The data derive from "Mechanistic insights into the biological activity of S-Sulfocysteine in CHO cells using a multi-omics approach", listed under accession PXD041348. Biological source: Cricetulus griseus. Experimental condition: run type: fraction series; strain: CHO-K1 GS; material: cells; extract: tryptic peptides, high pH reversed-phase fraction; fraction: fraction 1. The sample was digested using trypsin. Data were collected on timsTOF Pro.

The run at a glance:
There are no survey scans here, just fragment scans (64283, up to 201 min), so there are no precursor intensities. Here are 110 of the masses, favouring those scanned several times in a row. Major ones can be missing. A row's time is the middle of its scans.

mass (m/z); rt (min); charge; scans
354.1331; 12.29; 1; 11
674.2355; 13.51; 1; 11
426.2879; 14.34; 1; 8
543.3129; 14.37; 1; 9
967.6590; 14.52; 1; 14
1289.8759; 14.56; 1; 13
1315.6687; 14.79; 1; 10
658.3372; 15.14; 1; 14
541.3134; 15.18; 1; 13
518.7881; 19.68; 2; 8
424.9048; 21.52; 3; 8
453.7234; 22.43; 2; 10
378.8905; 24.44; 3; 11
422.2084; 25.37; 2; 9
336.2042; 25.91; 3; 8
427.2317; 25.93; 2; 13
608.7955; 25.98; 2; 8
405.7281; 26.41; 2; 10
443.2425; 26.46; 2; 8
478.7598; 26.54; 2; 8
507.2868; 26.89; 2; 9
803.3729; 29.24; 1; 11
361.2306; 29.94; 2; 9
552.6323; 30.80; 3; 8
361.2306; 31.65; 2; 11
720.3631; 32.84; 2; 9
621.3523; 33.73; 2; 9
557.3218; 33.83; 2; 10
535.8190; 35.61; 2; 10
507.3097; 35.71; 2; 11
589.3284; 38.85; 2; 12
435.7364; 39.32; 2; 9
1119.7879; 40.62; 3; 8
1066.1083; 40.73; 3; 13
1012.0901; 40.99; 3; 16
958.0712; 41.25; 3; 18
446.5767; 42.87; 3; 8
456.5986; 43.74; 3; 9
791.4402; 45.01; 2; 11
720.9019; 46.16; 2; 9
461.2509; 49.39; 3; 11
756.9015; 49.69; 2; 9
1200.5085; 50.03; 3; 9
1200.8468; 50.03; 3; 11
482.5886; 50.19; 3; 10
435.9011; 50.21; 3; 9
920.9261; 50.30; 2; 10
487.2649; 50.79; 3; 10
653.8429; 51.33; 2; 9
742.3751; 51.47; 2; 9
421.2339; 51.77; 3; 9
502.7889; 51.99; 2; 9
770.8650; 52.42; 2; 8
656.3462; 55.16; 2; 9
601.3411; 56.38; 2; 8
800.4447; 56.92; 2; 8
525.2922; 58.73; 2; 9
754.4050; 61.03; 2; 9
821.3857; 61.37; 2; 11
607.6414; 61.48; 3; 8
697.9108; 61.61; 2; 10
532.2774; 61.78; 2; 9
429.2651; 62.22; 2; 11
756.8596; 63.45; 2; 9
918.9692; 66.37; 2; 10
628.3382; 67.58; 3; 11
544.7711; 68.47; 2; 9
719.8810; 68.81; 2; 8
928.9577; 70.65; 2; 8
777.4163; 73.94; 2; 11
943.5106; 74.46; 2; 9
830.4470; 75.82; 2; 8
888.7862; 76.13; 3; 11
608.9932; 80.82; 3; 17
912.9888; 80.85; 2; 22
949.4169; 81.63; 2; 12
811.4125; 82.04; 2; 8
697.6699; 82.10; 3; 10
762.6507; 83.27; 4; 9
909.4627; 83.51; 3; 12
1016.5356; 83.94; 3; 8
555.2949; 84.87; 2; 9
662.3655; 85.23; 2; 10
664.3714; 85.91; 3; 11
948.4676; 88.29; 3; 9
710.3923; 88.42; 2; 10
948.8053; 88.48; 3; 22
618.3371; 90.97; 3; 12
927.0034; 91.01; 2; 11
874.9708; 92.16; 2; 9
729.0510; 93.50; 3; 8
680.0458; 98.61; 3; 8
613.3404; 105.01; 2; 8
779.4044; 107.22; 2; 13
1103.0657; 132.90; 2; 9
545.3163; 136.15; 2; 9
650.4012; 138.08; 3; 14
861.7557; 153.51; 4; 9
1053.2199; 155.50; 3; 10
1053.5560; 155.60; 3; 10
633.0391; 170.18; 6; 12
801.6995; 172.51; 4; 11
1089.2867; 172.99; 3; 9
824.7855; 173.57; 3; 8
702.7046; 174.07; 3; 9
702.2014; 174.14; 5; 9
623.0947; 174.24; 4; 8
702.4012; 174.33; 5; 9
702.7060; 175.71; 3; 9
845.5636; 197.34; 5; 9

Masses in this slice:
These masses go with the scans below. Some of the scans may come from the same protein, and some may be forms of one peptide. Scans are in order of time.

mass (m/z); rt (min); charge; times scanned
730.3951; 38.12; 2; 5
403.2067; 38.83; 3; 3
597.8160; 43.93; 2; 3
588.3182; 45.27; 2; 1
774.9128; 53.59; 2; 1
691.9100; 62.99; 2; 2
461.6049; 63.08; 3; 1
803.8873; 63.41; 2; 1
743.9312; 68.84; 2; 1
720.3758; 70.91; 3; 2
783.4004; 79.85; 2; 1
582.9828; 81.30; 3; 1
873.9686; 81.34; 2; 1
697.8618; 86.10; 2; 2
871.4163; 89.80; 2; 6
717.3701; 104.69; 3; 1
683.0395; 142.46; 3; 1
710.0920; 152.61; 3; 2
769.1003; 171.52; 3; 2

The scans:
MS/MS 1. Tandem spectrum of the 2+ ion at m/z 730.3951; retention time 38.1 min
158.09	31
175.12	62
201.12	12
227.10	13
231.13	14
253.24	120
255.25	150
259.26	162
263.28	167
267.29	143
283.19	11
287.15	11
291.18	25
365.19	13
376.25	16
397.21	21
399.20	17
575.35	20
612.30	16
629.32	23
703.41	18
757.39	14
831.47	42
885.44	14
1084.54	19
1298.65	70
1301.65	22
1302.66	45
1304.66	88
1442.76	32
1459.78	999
Shortlist:
* [TMTpro]-AAQQQPEEVR: 90%
Source protein: Dipeptidyl peptidase 3 (H671_3g10129, A0A061IAX6)
Ions assigned:
175.12 y1+
629.32 y5+
757.39 y6+
885.44 y7+
1084.54 y9+
376.25 b1+
575.35 b3+
703.41 b4+
831.47 b5+
158.09 y1-NH3+
612.30 y5-NH3+
1459.78 parent+

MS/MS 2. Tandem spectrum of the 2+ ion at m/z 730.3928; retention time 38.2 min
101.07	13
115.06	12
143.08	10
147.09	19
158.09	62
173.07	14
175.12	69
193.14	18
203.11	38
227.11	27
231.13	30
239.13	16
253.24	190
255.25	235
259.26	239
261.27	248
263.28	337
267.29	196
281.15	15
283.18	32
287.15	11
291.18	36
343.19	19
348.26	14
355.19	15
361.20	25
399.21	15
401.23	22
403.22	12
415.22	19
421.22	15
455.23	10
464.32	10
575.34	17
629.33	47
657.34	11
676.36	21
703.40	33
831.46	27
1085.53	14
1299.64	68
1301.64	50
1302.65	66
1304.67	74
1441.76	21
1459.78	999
The same precursor as scan 1 and at about the same time. Recurring here: that scan's b3+, b4+, b5+, y1+ and y5+.
Shortlist:
* [TMTpro]-AAQQQPEEVR: 90%
Source protein: Dipeptidyl peptidase 3 (H671_3g10129, A0A061IAX6)
Ions assigned:
175.12 y1+
403.22 y3+
629.33 y5+
575.34 b3+
703.40 b4+
831.46 b5+
158.09 y1-NH3+
348.26 a1+
1459.78 parent+

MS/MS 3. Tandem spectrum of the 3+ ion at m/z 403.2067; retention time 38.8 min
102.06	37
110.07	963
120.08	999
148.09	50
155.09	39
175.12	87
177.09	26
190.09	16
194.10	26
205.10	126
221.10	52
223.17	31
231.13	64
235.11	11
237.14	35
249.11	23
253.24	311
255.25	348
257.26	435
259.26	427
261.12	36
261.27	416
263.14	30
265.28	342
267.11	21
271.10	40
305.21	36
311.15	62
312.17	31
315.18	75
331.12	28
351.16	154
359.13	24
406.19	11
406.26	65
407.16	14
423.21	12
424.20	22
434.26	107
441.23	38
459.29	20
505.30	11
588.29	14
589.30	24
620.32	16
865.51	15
Shortlist:
* [TMTpro]-EADFEHR: 99%
Source protein: ATP-dependent 6-phosphofructokinase (Pfkp, G3GR86)
Ions assigned:
175.12 y1+
312.17 y2+
441.23 y3+
588.29 y4+
235.11 y5+++
434.26 b1+
505.30 b2+
620.32 b3+
423.21 y3-H2O+
424.20 y3-NH3+
406.26 a1+
267.11 int(EH)
102.06 immonium E
110.07 immonium H
120.08 immonium F
305.21 whole tag

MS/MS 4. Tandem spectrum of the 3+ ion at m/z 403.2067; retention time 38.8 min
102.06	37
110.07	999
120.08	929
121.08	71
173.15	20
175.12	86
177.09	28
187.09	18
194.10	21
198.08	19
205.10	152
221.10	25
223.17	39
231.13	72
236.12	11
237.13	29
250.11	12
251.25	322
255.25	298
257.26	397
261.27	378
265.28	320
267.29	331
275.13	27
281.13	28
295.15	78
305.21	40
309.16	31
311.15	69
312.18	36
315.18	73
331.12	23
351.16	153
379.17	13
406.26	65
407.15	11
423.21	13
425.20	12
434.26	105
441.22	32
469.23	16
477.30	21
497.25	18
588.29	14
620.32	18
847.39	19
The same precursor as scan 3 and at about the same time. Shared peaks include scan 3's b1+, b3+, y1+, y2+, y3+ and y4+.
Shortlist:
* [TMTpro]-EADFEHR: 98%
Source protein: ATP-dependent 6-phosphofructokinase (Pfkp, G3GR86)
Ions assigned:
175.12 y1+
312.18 y2+
441.22 y3+
588.29 y4+
434.26 b1+
620.32 b3+
295.15 y2-NH3+
423.21 y3-H2O+
379.17 y6-NH3++
406.26 a1+
477.30 a2+
102.06 immonium E
110.07 immonium H
120.08 immonium F
305.21 whole tag

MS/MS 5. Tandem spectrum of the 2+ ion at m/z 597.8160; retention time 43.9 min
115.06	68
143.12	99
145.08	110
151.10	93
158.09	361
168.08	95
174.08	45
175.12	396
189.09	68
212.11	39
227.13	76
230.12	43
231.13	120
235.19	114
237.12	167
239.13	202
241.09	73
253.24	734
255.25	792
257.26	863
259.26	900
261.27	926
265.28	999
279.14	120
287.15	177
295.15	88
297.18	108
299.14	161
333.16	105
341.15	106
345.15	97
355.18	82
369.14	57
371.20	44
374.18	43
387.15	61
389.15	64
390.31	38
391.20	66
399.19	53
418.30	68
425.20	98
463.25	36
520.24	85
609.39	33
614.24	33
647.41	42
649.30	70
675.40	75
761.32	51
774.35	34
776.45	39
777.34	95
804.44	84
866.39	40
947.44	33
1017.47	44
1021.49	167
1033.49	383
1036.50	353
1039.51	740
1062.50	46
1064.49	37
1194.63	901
Shortlist:
* [TMTpro]-IQEETDR: 90%
Source protein: V-type proton ATPase subunit a (Tcirg1, G3I3X8)
Ions assigned:
175.12 y1+
520.24 y4+
777.34 y6+
418.30 b1+
675.40 b3+
804.44 b4+
158.09 y1-NH3+
390.31 a1+
647.41 a3+
776.45 a4+
1194.63 parent+

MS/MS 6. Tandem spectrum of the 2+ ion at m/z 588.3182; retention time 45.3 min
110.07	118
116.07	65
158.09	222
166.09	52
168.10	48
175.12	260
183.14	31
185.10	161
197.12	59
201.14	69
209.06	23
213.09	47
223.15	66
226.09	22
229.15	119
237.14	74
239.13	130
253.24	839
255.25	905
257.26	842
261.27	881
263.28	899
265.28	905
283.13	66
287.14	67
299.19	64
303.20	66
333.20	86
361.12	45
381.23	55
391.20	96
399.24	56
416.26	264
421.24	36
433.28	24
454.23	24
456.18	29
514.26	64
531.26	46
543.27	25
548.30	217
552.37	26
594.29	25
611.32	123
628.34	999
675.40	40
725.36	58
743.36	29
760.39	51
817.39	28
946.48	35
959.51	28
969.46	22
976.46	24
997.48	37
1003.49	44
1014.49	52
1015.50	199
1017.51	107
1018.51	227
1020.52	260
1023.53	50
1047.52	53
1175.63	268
Shortlist:
* [TMTpro]-QDPDQLR: 90%
Source protein: Dipeptidyl peptidase 3 (H671_3g10129, A0A061IAX6)
Ions assigned:
175.12 y1+
416.26 y3+
628.34 y5+
743.36 y6+
433.28 b1+
548.30 b2+
760.39 b4+
158.09 y1-NH3+
399.24 y3-NH3+
514.26 y4-NH3+
611.32 y5-NH3+
725.36 y6-H2O+
531.26 b2-NH3+
1175.63 parent+

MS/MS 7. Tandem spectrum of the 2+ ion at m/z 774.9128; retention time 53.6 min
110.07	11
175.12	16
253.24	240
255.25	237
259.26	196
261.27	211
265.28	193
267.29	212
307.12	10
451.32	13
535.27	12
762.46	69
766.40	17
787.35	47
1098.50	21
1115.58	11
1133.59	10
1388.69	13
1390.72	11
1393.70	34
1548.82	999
Shortlist:
* [TMTpro]-EAEQSNVALQR: 90%
Source protein: Tuftelin (Tuft1, G3H308)
Ions assigned:
175.12 y1+
1115.58 y10+
1133.59 b8+
766.40 parent-NH3++
1548.82 parent+

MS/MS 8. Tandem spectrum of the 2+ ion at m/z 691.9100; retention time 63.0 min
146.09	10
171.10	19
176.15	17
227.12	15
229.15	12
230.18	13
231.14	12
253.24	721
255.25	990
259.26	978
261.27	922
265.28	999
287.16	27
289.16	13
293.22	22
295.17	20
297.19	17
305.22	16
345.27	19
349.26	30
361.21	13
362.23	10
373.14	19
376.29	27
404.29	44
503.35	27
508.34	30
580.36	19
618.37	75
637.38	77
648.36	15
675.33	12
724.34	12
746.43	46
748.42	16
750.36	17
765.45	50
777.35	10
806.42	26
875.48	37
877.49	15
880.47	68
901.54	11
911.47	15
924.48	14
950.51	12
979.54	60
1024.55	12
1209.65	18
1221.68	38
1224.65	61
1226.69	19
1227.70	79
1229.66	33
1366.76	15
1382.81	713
Shortlist:
* [TMTpro]-VVDQEGK[TMTpro]: 90%
Source protein: Dipeptidyl peptidase 3 (H671_3g10129, A0A061IAX6)
Ions assigned:
508.34 y2+
637.38 y3+
765.45 y4+
880.47 y5+
979.54 y6+
404.29 b1+
503.35 b2+
618.37 b3+
746.43 b4+
875.48 b5+
748.42 y4-NH3+
376.29 a1+
1382.81 parent+

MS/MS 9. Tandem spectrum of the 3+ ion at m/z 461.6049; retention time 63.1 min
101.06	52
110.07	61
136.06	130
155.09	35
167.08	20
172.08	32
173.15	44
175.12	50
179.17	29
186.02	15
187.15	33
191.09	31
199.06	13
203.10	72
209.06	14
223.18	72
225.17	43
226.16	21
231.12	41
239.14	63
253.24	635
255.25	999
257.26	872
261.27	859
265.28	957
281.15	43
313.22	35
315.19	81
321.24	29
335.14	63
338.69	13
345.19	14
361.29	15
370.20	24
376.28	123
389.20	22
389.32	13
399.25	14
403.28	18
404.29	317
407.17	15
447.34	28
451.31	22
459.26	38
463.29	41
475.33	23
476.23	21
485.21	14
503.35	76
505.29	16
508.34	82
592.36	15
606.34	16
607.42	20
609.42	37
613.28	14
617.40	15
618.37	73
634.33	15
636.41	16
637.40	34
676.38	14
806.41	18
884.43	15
Same neutral mass as scan 8, in a different charge state and at about the same time. Shared peaks include scan 8's b1+, b2+, b3+, y2+ and y3+.
Shortlist:
* [TMTpro]-VVDQEGK[TMTpro]: 90%
Source protein: Dipeptidyl peptidase 3 (H671_3g10129, A0A061IAX6)
Ions assigned:
451.31 y1+
226.16 y1++
508.34 y2+
637.40 y3+
404.29 b1+
503.35 b2+
618.37 b3+
376.28 a1+

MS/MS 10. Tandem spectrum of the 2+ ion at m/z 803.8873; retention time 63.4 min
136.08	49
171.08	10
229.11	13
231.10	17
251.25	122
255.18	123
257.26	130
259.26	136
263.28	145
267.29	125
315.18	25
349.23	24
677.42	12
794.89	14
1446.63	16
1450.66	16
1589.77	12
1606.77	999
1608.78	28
Shortlist:
* [TMTpro]-STIASSYEEC[Carbamidomethyl]R: 60%
Source protein: Dipeptidyl peptidase 3 (H671_3g10129, A0A061IAX6), if the peptide is right
Ions assigned:
677.42 b4+
794.89 parent-H2O++
1606.77 parent+
136.08 immonium Y

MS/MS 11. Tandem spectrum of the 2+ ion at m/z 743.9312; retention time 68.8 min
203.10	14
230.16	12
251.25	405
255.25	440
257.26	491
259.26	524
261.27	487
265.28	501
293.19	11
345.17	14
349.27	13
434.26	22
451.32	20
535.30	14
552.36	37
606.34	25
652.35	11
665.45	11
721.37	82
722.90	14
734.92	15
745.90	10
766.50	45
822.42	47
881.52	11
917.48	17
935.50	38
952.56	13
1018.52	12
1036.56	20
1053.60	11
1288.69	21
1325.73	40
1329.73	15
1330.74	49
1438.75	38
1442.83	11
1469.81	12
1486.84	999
Shortlist:
* [TMTpro]-ETADTITK[TMTpro]: 90%
Source protein: Receptor expression-enhancing protein (Reep5, A0A8C2QFU2)
Ions assigned:
451.32 y1+
552.36 y2+
665.45 y3+
766.50 y4+
881.52 y5+
952.56 y6+
1053.60 y7+
434.26 b1+
535.30 b2+
606.34 b3+
721.37 b4+
822.42 b5+
935.50 b6+
1036.56 b7+
917.48 b6-H2O+
1018.52 b7-H2O+
734.92 parent-H2O++

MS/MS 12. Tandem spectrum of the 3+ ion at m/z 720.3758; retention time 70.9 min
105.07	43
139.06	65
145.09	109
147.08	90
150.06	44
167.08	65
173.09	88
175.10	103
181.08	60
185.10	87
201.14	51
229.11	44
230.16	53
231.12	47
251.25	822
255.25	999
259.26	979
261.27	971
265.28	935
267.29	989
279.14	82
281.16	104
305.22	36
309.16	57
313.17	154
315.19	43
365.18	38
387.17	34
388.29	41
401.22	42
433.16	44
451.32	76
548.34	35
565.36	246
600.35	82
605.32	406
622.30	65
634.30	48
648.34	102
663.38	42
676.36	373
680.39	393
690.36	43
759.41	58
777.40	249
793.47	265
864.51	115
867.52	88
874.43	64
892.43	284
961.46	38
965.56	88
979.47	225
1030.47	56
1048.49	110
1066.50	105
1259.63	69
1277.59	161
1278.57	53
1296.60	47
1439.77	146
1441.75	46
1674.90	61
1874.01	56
Shortlist:
* [TMTpro]-AGGDATDSSQTALDNK[TMTpro]: 99%
Source protein: CLIP-associating protein 2 isoform X12 (Clasp2, A0A9J7GUV6)
Ions assigned:
451.32 y1+
565.36 y2+
680.39 y3+
793.47 y4+
864.51 y5+
965.56 y6+
605.32 b4+
676.36 b5+
777.40 b6+
892.43 b7+
979.47 b8+
1066.50 b9+
874.43 b7-H2O+
961.46 b8-H2O+
1048.49 b9-H2O+
1277.59 b11-H2O+
1278.57 b11-NH3+
305.22 whole tag

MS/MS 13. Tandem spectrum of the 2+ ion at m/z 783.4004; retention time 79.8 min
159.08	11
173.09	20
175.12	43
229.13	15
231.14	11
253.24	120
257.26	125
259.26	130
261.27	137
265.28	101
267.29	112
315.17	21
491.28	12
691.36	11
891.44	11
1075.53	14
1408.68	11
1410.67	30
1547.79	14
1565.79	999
Shortlist:
* [TMTpro]-ADAEAEC[Carbamidomethyl]NILR: 90%
Source protein: SAGA-associated factor 29 (I79_024185, G3IJZ3)
Ions assigned:
175.12 y1+
1075.53 y9+
491.28 b2+
691.36 b4+
891.44 b6+
1565.79 parent+

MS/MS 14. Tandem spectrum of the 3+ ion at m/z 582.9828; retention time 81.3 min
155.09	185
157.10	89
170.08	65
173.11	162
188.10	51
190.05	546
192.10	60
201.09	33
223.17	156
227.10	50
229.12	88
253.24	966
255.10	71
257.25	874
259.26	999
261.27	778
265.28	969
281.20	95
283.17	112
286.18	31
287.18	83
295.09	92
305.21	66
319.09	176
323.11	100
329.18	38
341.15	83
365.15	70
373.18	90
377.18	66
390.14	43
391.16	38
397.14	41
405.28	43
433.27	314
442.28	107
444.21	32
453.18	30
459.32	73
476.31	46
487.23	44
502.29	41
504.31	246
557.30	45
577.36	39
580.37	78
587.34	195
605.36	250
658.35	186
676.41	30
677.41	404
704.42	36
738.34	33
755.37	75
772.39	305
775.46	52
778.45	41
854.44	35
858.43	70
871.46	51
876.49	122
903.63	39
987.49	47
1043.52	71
Shortlist:
* [TMTpro]-QATVGDVNTDRPGL: 99%
Source protein: Acyl-CoA-binding protein (Dbi, A0A8C2MBS2)
Ions assigned:
286.18 y3+
442.28 y4+
557.30 y5+
658.35 y6+
772.39 y7+
871.46 y8+
1043.52 y10+
433.27 b1+
504.31 b2+
605.36 b3+
704.42 b4+
755.37 y7-NH3+
854.44 y8-NH3+
587.34 b3-H2O+
405.28 a1+
476.31 a2+
577.36 a3+
305.21 whole tag

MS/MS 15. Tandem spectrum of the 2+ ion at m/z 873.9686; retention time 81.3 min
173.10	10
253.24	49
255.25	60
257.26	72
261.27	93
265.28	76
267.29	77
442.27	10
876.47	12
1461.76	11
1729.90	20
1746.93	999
Shortlist:
* [TMTpro]-QATVGDVNTDRPGL: 60%
Source protein: Acyl-CoA-binding protein (Dbi, A0A8C2MBS2), if the peptide is right
Ions assigned:
442.27 y4+
876.47 b6+
1461.76 b11+
1746.93 parent+

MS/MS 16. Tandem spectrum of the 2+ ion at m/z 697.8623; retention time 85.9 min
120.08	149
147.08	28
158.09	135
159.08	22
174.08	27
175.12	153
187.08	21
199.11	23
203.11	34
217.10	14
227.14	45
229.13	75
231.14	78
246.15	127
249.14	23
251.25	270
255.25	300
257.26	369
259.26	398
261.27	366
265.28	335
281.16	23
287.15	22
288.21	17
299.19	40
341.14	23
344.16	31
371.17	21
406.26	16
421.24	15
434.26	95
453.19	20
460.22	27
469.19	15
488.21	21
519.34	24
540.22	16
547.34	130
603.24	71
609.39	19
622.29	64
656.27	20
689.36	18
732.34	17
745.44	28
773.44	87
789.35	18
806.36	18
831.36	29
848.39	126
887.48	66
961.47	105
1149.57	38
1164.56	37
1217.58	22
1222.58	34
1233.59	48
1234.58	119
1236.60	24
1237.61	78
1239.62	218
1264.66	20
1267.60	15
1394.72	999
Shortlist: unknown

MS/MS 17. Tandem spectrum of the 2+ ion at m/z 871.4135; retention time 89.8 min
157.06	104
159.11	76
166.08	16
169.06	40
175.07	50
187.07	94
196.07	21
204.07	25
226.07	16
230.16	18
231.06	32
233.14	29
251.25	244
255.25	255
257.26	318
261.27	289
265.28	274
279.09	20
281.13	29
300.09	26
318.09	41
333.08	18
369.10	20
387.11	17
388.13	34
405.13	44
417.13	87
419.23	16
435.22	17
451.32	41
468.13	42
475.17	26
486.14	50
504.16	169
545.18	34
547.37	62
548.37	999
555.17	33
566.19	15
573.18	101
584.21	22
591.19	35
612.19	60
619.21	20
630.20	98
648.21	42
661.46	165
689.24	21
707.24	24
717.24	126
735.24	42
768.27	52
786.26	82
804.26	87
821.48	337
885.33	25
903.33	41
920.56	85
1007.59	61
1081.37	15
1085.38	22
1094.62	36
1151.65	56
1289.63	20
Shortlist:
* [Acetyl]-GSDDSSGSSVC[Carbamidomethyl]LPK[TMTpro]: 99%
Source protein: ATP-dependent 6-phosphofructokinase (Pfkp, G3GR86)
Ions assigned:
451.32 y1+
548.37 y2+
661.46 y3+
821.48 y4+
920.56 y5+
1007.59 y6+
1094.62 y7+
1151.65 y8+
187.07 b2+
417.13 b4+
504.16 b5+
591.19 b6+
648.21 b7+
735.24 b8+
1081.37 b11+
169.06 b2-H2O+
486.14 b5-H2O+
573.18 b6-H2O+
630.20 b7-H2O+
717.24 b8-H2O+
804.26 b9-H2O+
903.33 b10-H2O+
707.24 a8+
157.06 int(SS-H2O)
175.07 int(SS)
231.06 int(DD)
318.09 int(SDD)
405.13 int(SDDS)

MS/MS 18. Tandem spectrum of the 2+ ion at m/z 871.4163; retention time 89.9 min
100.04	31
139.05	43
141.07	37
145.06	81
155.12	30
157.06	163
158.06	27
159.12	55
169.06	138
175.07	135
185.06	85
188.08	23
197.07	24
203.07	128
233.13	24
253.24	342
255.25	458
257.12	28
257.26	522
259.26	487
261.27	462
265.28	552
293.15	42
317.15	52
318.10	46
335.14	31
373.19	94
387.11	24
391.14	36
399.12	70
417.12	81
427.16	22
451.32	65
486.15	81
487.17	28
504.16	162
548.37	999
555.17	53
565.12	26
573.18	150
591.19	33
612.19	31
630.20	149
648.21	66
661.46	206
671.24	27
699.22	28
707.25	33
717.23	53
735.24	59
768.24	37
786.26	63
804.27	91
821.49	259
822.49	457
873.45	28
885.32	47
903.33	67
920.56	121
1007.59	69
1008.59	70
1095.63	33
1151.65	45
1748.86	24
The same precursor as scan 17 and at about the same time. Shared peaks include that scan's b8+, y1+, y2+, y3+, y4+, y5+, y6+ and y8+.
Shortlist:
* [Acetyl]-GSDDSSGSSVC[Carbamidomethyl]LPK[TMTpro]: 99%
Source protein: ATP-dependent 6-phosphofructokinase (Pfkp, G3GR86)
Ions assigned:
451.32 y1+
548.37 y2+
661.46 y3+
821.49 y4+
920.56 y5+
1007.59 y6+
1151.65 y8+
100.04 b1+
417.12 b4+
504.16 b5+
591.19 b6+
648.21 b7+
735.24 b8+
169.06 b2-H2O+
399.12 b4-H2O+
486.15 b5-H2O+
573.18 b6-H2O+
630.20 b7-H2O+
717.23 b8-H2O+
804.27 b9-H2O+
903.33 b10-H2O+
707.25 a8+
373.19 int(VC[Carbamidomethyl]L)
1008.59 y6+ iso1

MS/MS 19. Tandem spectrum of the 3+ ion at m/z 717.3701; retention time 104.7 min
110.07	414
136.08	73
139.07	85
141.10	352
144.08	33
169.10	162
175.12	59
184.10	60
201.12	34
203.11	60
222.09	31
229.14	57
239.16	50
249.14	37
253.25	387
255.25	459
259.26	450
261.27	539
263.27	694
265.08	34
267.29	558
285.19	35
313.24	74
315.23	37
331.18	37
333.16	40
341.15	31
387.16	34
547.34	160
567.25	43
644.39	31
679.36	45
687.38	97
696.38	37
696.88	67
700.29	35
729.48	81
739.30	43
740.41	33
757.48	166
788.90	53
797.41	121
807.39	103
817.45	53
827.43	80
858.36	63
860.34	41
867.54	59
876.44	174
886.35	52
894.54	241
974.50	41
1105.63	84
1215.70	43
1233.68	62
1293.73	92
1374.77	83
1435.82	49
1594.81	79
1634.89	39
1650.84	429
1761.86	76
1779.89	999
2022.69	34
Shortlist:
* [TMTpro]-LEPLHPNQGTSDGEPAAI: 99%
Source protein: ATP-dependent 6-phosphofructokinase (Pfkp, G3GR86)
Ions assigned:
547.34 b2+
644.39 b3+
757.48 b4+
894.54 b5+
1105.63 b7+
696.38 b10++
1650.84 b13+
1779.89 b14+
687.38 b10-H2O++
788.90 b12-NH3++
110.07 immonium H

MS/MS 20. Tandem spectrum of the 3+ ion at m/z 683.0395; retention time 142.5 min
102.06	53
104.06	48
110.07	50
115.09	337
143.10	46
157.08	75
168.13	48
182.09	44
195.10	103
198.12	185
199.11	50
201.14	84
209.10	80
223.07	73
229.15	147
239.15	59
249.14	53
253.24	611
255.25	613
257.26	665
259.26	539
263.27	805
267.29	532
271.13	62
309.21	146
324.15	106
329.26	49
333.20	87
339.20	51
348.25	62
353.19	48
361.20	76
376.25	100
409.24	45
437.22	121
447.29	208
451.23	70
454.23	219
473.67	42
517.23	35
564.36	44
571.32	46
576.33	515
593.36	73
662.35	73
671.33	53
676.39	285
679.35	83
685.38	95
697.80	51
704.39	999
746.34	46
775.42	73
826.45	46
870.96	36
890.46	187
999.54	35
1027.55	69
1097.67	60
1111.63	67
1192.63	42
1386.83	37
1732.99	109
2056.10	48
Shortlist:
* [TMTpro]-AAEQPPELPQLDPQPL: 75%
Source protein: Nucleobindin-1 (Nucb1, A0A061I451), if the peptide is right
Ions assigned:
229.15 y2+
376.25 b1+
447.29 b2+
576.33 b3+
704.39 b4+
1027.55 b7+
890.46 y8-NH3+
348.25 a1+
676.39 a4+
999.54 a7+
454.23 int(PQLD)
662.35 int(PPELPQ)

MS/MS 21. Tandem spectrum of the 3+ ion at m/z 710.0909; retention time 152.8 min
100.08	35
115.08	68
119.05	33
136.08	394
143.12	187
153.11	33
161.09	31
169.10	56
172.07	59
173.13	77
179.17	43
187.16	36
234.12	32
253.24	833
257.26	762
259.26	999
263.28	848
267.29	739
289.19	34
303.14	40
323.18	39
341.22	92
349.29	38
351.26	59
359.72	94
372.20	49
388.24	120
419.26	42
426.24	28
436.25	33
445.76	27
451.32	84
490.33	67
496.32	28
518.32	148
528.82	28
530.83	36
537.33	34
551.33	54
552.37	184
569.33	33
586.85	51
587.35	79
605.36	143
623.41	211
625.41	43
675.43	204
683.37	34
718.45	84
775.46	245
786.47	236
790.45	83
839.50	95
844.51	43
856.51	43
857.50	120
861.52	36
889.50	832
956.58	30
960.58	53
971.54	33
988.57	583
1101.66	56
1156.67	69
Shortlist:
* [TMTpro]-NVSLGNVLAVAYATK[TMTpro]: 99%
Source protein: Dipeptidyl peptidase 3 (H671_3g10129, A0A061IAX6)
Ions assigned:
451.32 y1+
552.37 y2+
623.41 y3+
786.47 y4+
857.50 y5+
956.58 y6+
419.26 b1+
518.32 b2+
605.36 b3+
718.45 b4+
775.46 b5+
889.50 b6+
988.57 b7+
1101.66 b8+
839.50 y5-H2O+
587.35 b3-H2O+
971.54 b7-NH3+
490.33 a2+
960.58 a7+
136.08 immonium Y

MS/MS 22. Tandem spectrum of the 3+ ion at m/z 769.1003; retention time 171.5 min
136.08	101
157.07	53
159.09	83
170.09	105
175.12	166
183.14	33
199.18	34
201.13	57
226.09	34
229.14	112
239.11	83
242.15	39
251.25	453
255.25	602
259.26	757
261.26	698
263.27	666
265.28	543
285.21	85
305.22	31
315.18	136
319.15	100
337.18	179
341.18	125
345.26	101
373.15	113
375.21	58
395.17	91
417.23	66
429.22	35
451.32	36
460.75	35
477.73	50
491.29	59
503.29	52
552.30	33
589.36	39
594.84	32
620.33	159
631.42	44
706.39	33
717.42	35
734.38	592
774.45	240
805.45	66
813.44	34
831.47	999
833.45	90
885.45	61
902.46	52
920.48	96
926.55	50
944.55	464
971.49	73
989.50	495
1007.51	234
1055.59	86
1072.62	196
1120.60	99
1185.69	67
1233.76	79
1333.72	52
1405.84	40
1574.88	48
Shortlist:
* [TMTpro]-WENVSSILQIGGTIIGSAR: 99%
Source protein: ATP-dependent 6-phosphofructokinase (Pfkp, G3GR86)
Ions assigned:
503.29 y5+
717.42 y7+
774.45 y8+
831.47 y9+
944.55 y10+
1072.62 y11+
1185.69 y12+
491.29 b1+
620.33 b2+
734.38 b3+
833.45 b4+
920.48 b5+
1007.51 b6+
1120.60 b7+
1055.59 y11-NH3+
902.46 b5-H2O+
989.50 b6-H2O+
706.39 a3+
805.45 a4+
305.22 whole tag

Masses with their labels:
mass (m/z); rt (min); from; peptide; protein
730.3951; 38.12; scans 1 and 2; [TMTpro]-AAQQQPEEVR; Dipeptidyl peptidase 3 (A0A061IAX6)
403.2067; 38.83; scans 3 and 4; [TMTpro]-EADFEHR; Pfkp
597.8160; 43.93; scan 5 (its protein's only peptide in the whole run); [TMTpro]-IQEETDR; Tcirg1 (rests on one peptide)
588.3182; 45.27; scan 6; [TMTpro]-QDPDQLR; Dipeptidyl peptidase 3 (A0A061IAX6)
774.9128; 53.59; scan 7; [TMTpro]-EAEQSNVALQR; Tuft1
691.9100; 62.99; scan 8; [TMTpro]-VVDQEGK[TMTpro]; Dipeptidyl peptidase 3 (A0A061IAX6)
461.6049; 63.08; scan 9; [TMTpro]-VVDQEGK[TMTpro]; Dipeptidyl peptidase 3 (A0A061IAX6)
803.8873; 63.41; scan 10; [TMTpro]-STIASSYEEC[Carbamidomethyl]R (uncertain); Dipeptidyl peptidase 3 (A0A061IAX6), if the peptide is right
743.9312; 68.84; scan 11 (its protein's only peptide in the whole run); [TMTpro]-ETADTITK[TMTpro]; Reep5 (rests on one peptide)
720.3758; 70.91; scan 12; [TMTpro]-AGGDATDSSQTALDNK[TMTpro]; Clasp2
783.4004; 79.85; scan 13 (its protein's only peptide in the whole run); [TMTpro]-ADAEAEC[Carbamidomethyl]NILR; SAGA-associated factor 29 (G3IJZ3) (rests on one peptide)
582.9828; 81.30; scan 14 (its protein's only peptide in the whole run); [TMTpro]-QATVGDVNTDRPGL; Dbi (rests on one peptide)
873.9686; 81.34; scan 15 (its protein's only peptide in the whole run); [TMTpro]-QATVGDVNTDRPGL (uncertain); Dbi, if the peptide is right (rests on one peptide)
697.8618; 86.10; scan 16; unassigned; -
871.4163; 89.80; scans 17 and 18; [Acetyl]-GSDDSSGSSVC[Carbamidomethyl]LPK[TMTpro]; Pfkp
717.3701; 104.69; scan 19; [TMTpro]-LEPLHPNQGTSDGEPAAI; Pfkp
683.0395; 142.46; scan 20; [TMTpro]-AAEQPPELPQLDPQPL (uncertain); Nucb1, if the peptide is right
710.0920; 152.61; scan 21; [TMTpro]-NVSLGNVLAVAYATK[TMTpro]; Dipeptidyl peptidase 3 (A0A061IAX6)
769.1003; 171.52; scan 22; [TMTpro]-WENVSSILQIGGTIIGSAR; Pfkp

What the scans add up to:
- Scans 1, 2, 6, 8, 9 and 21: 4 peptides of Dipeptidyl peptidase 3 (H671_3g10129, A0A061IAX6). These scans cover residues 95-101, 157-166, 228-234 and 431-445 of its 763 residues. Scan 10 may belong here too.
- Scans 3, 4, 17, 18, 19 and 22: 4 peptides of ATP-dependent 6-phosphofructokinase (Pfkp, G3GR86). These scans cover residues 2-15, 79-97, 738-744 and 776-793 of its 793 residues.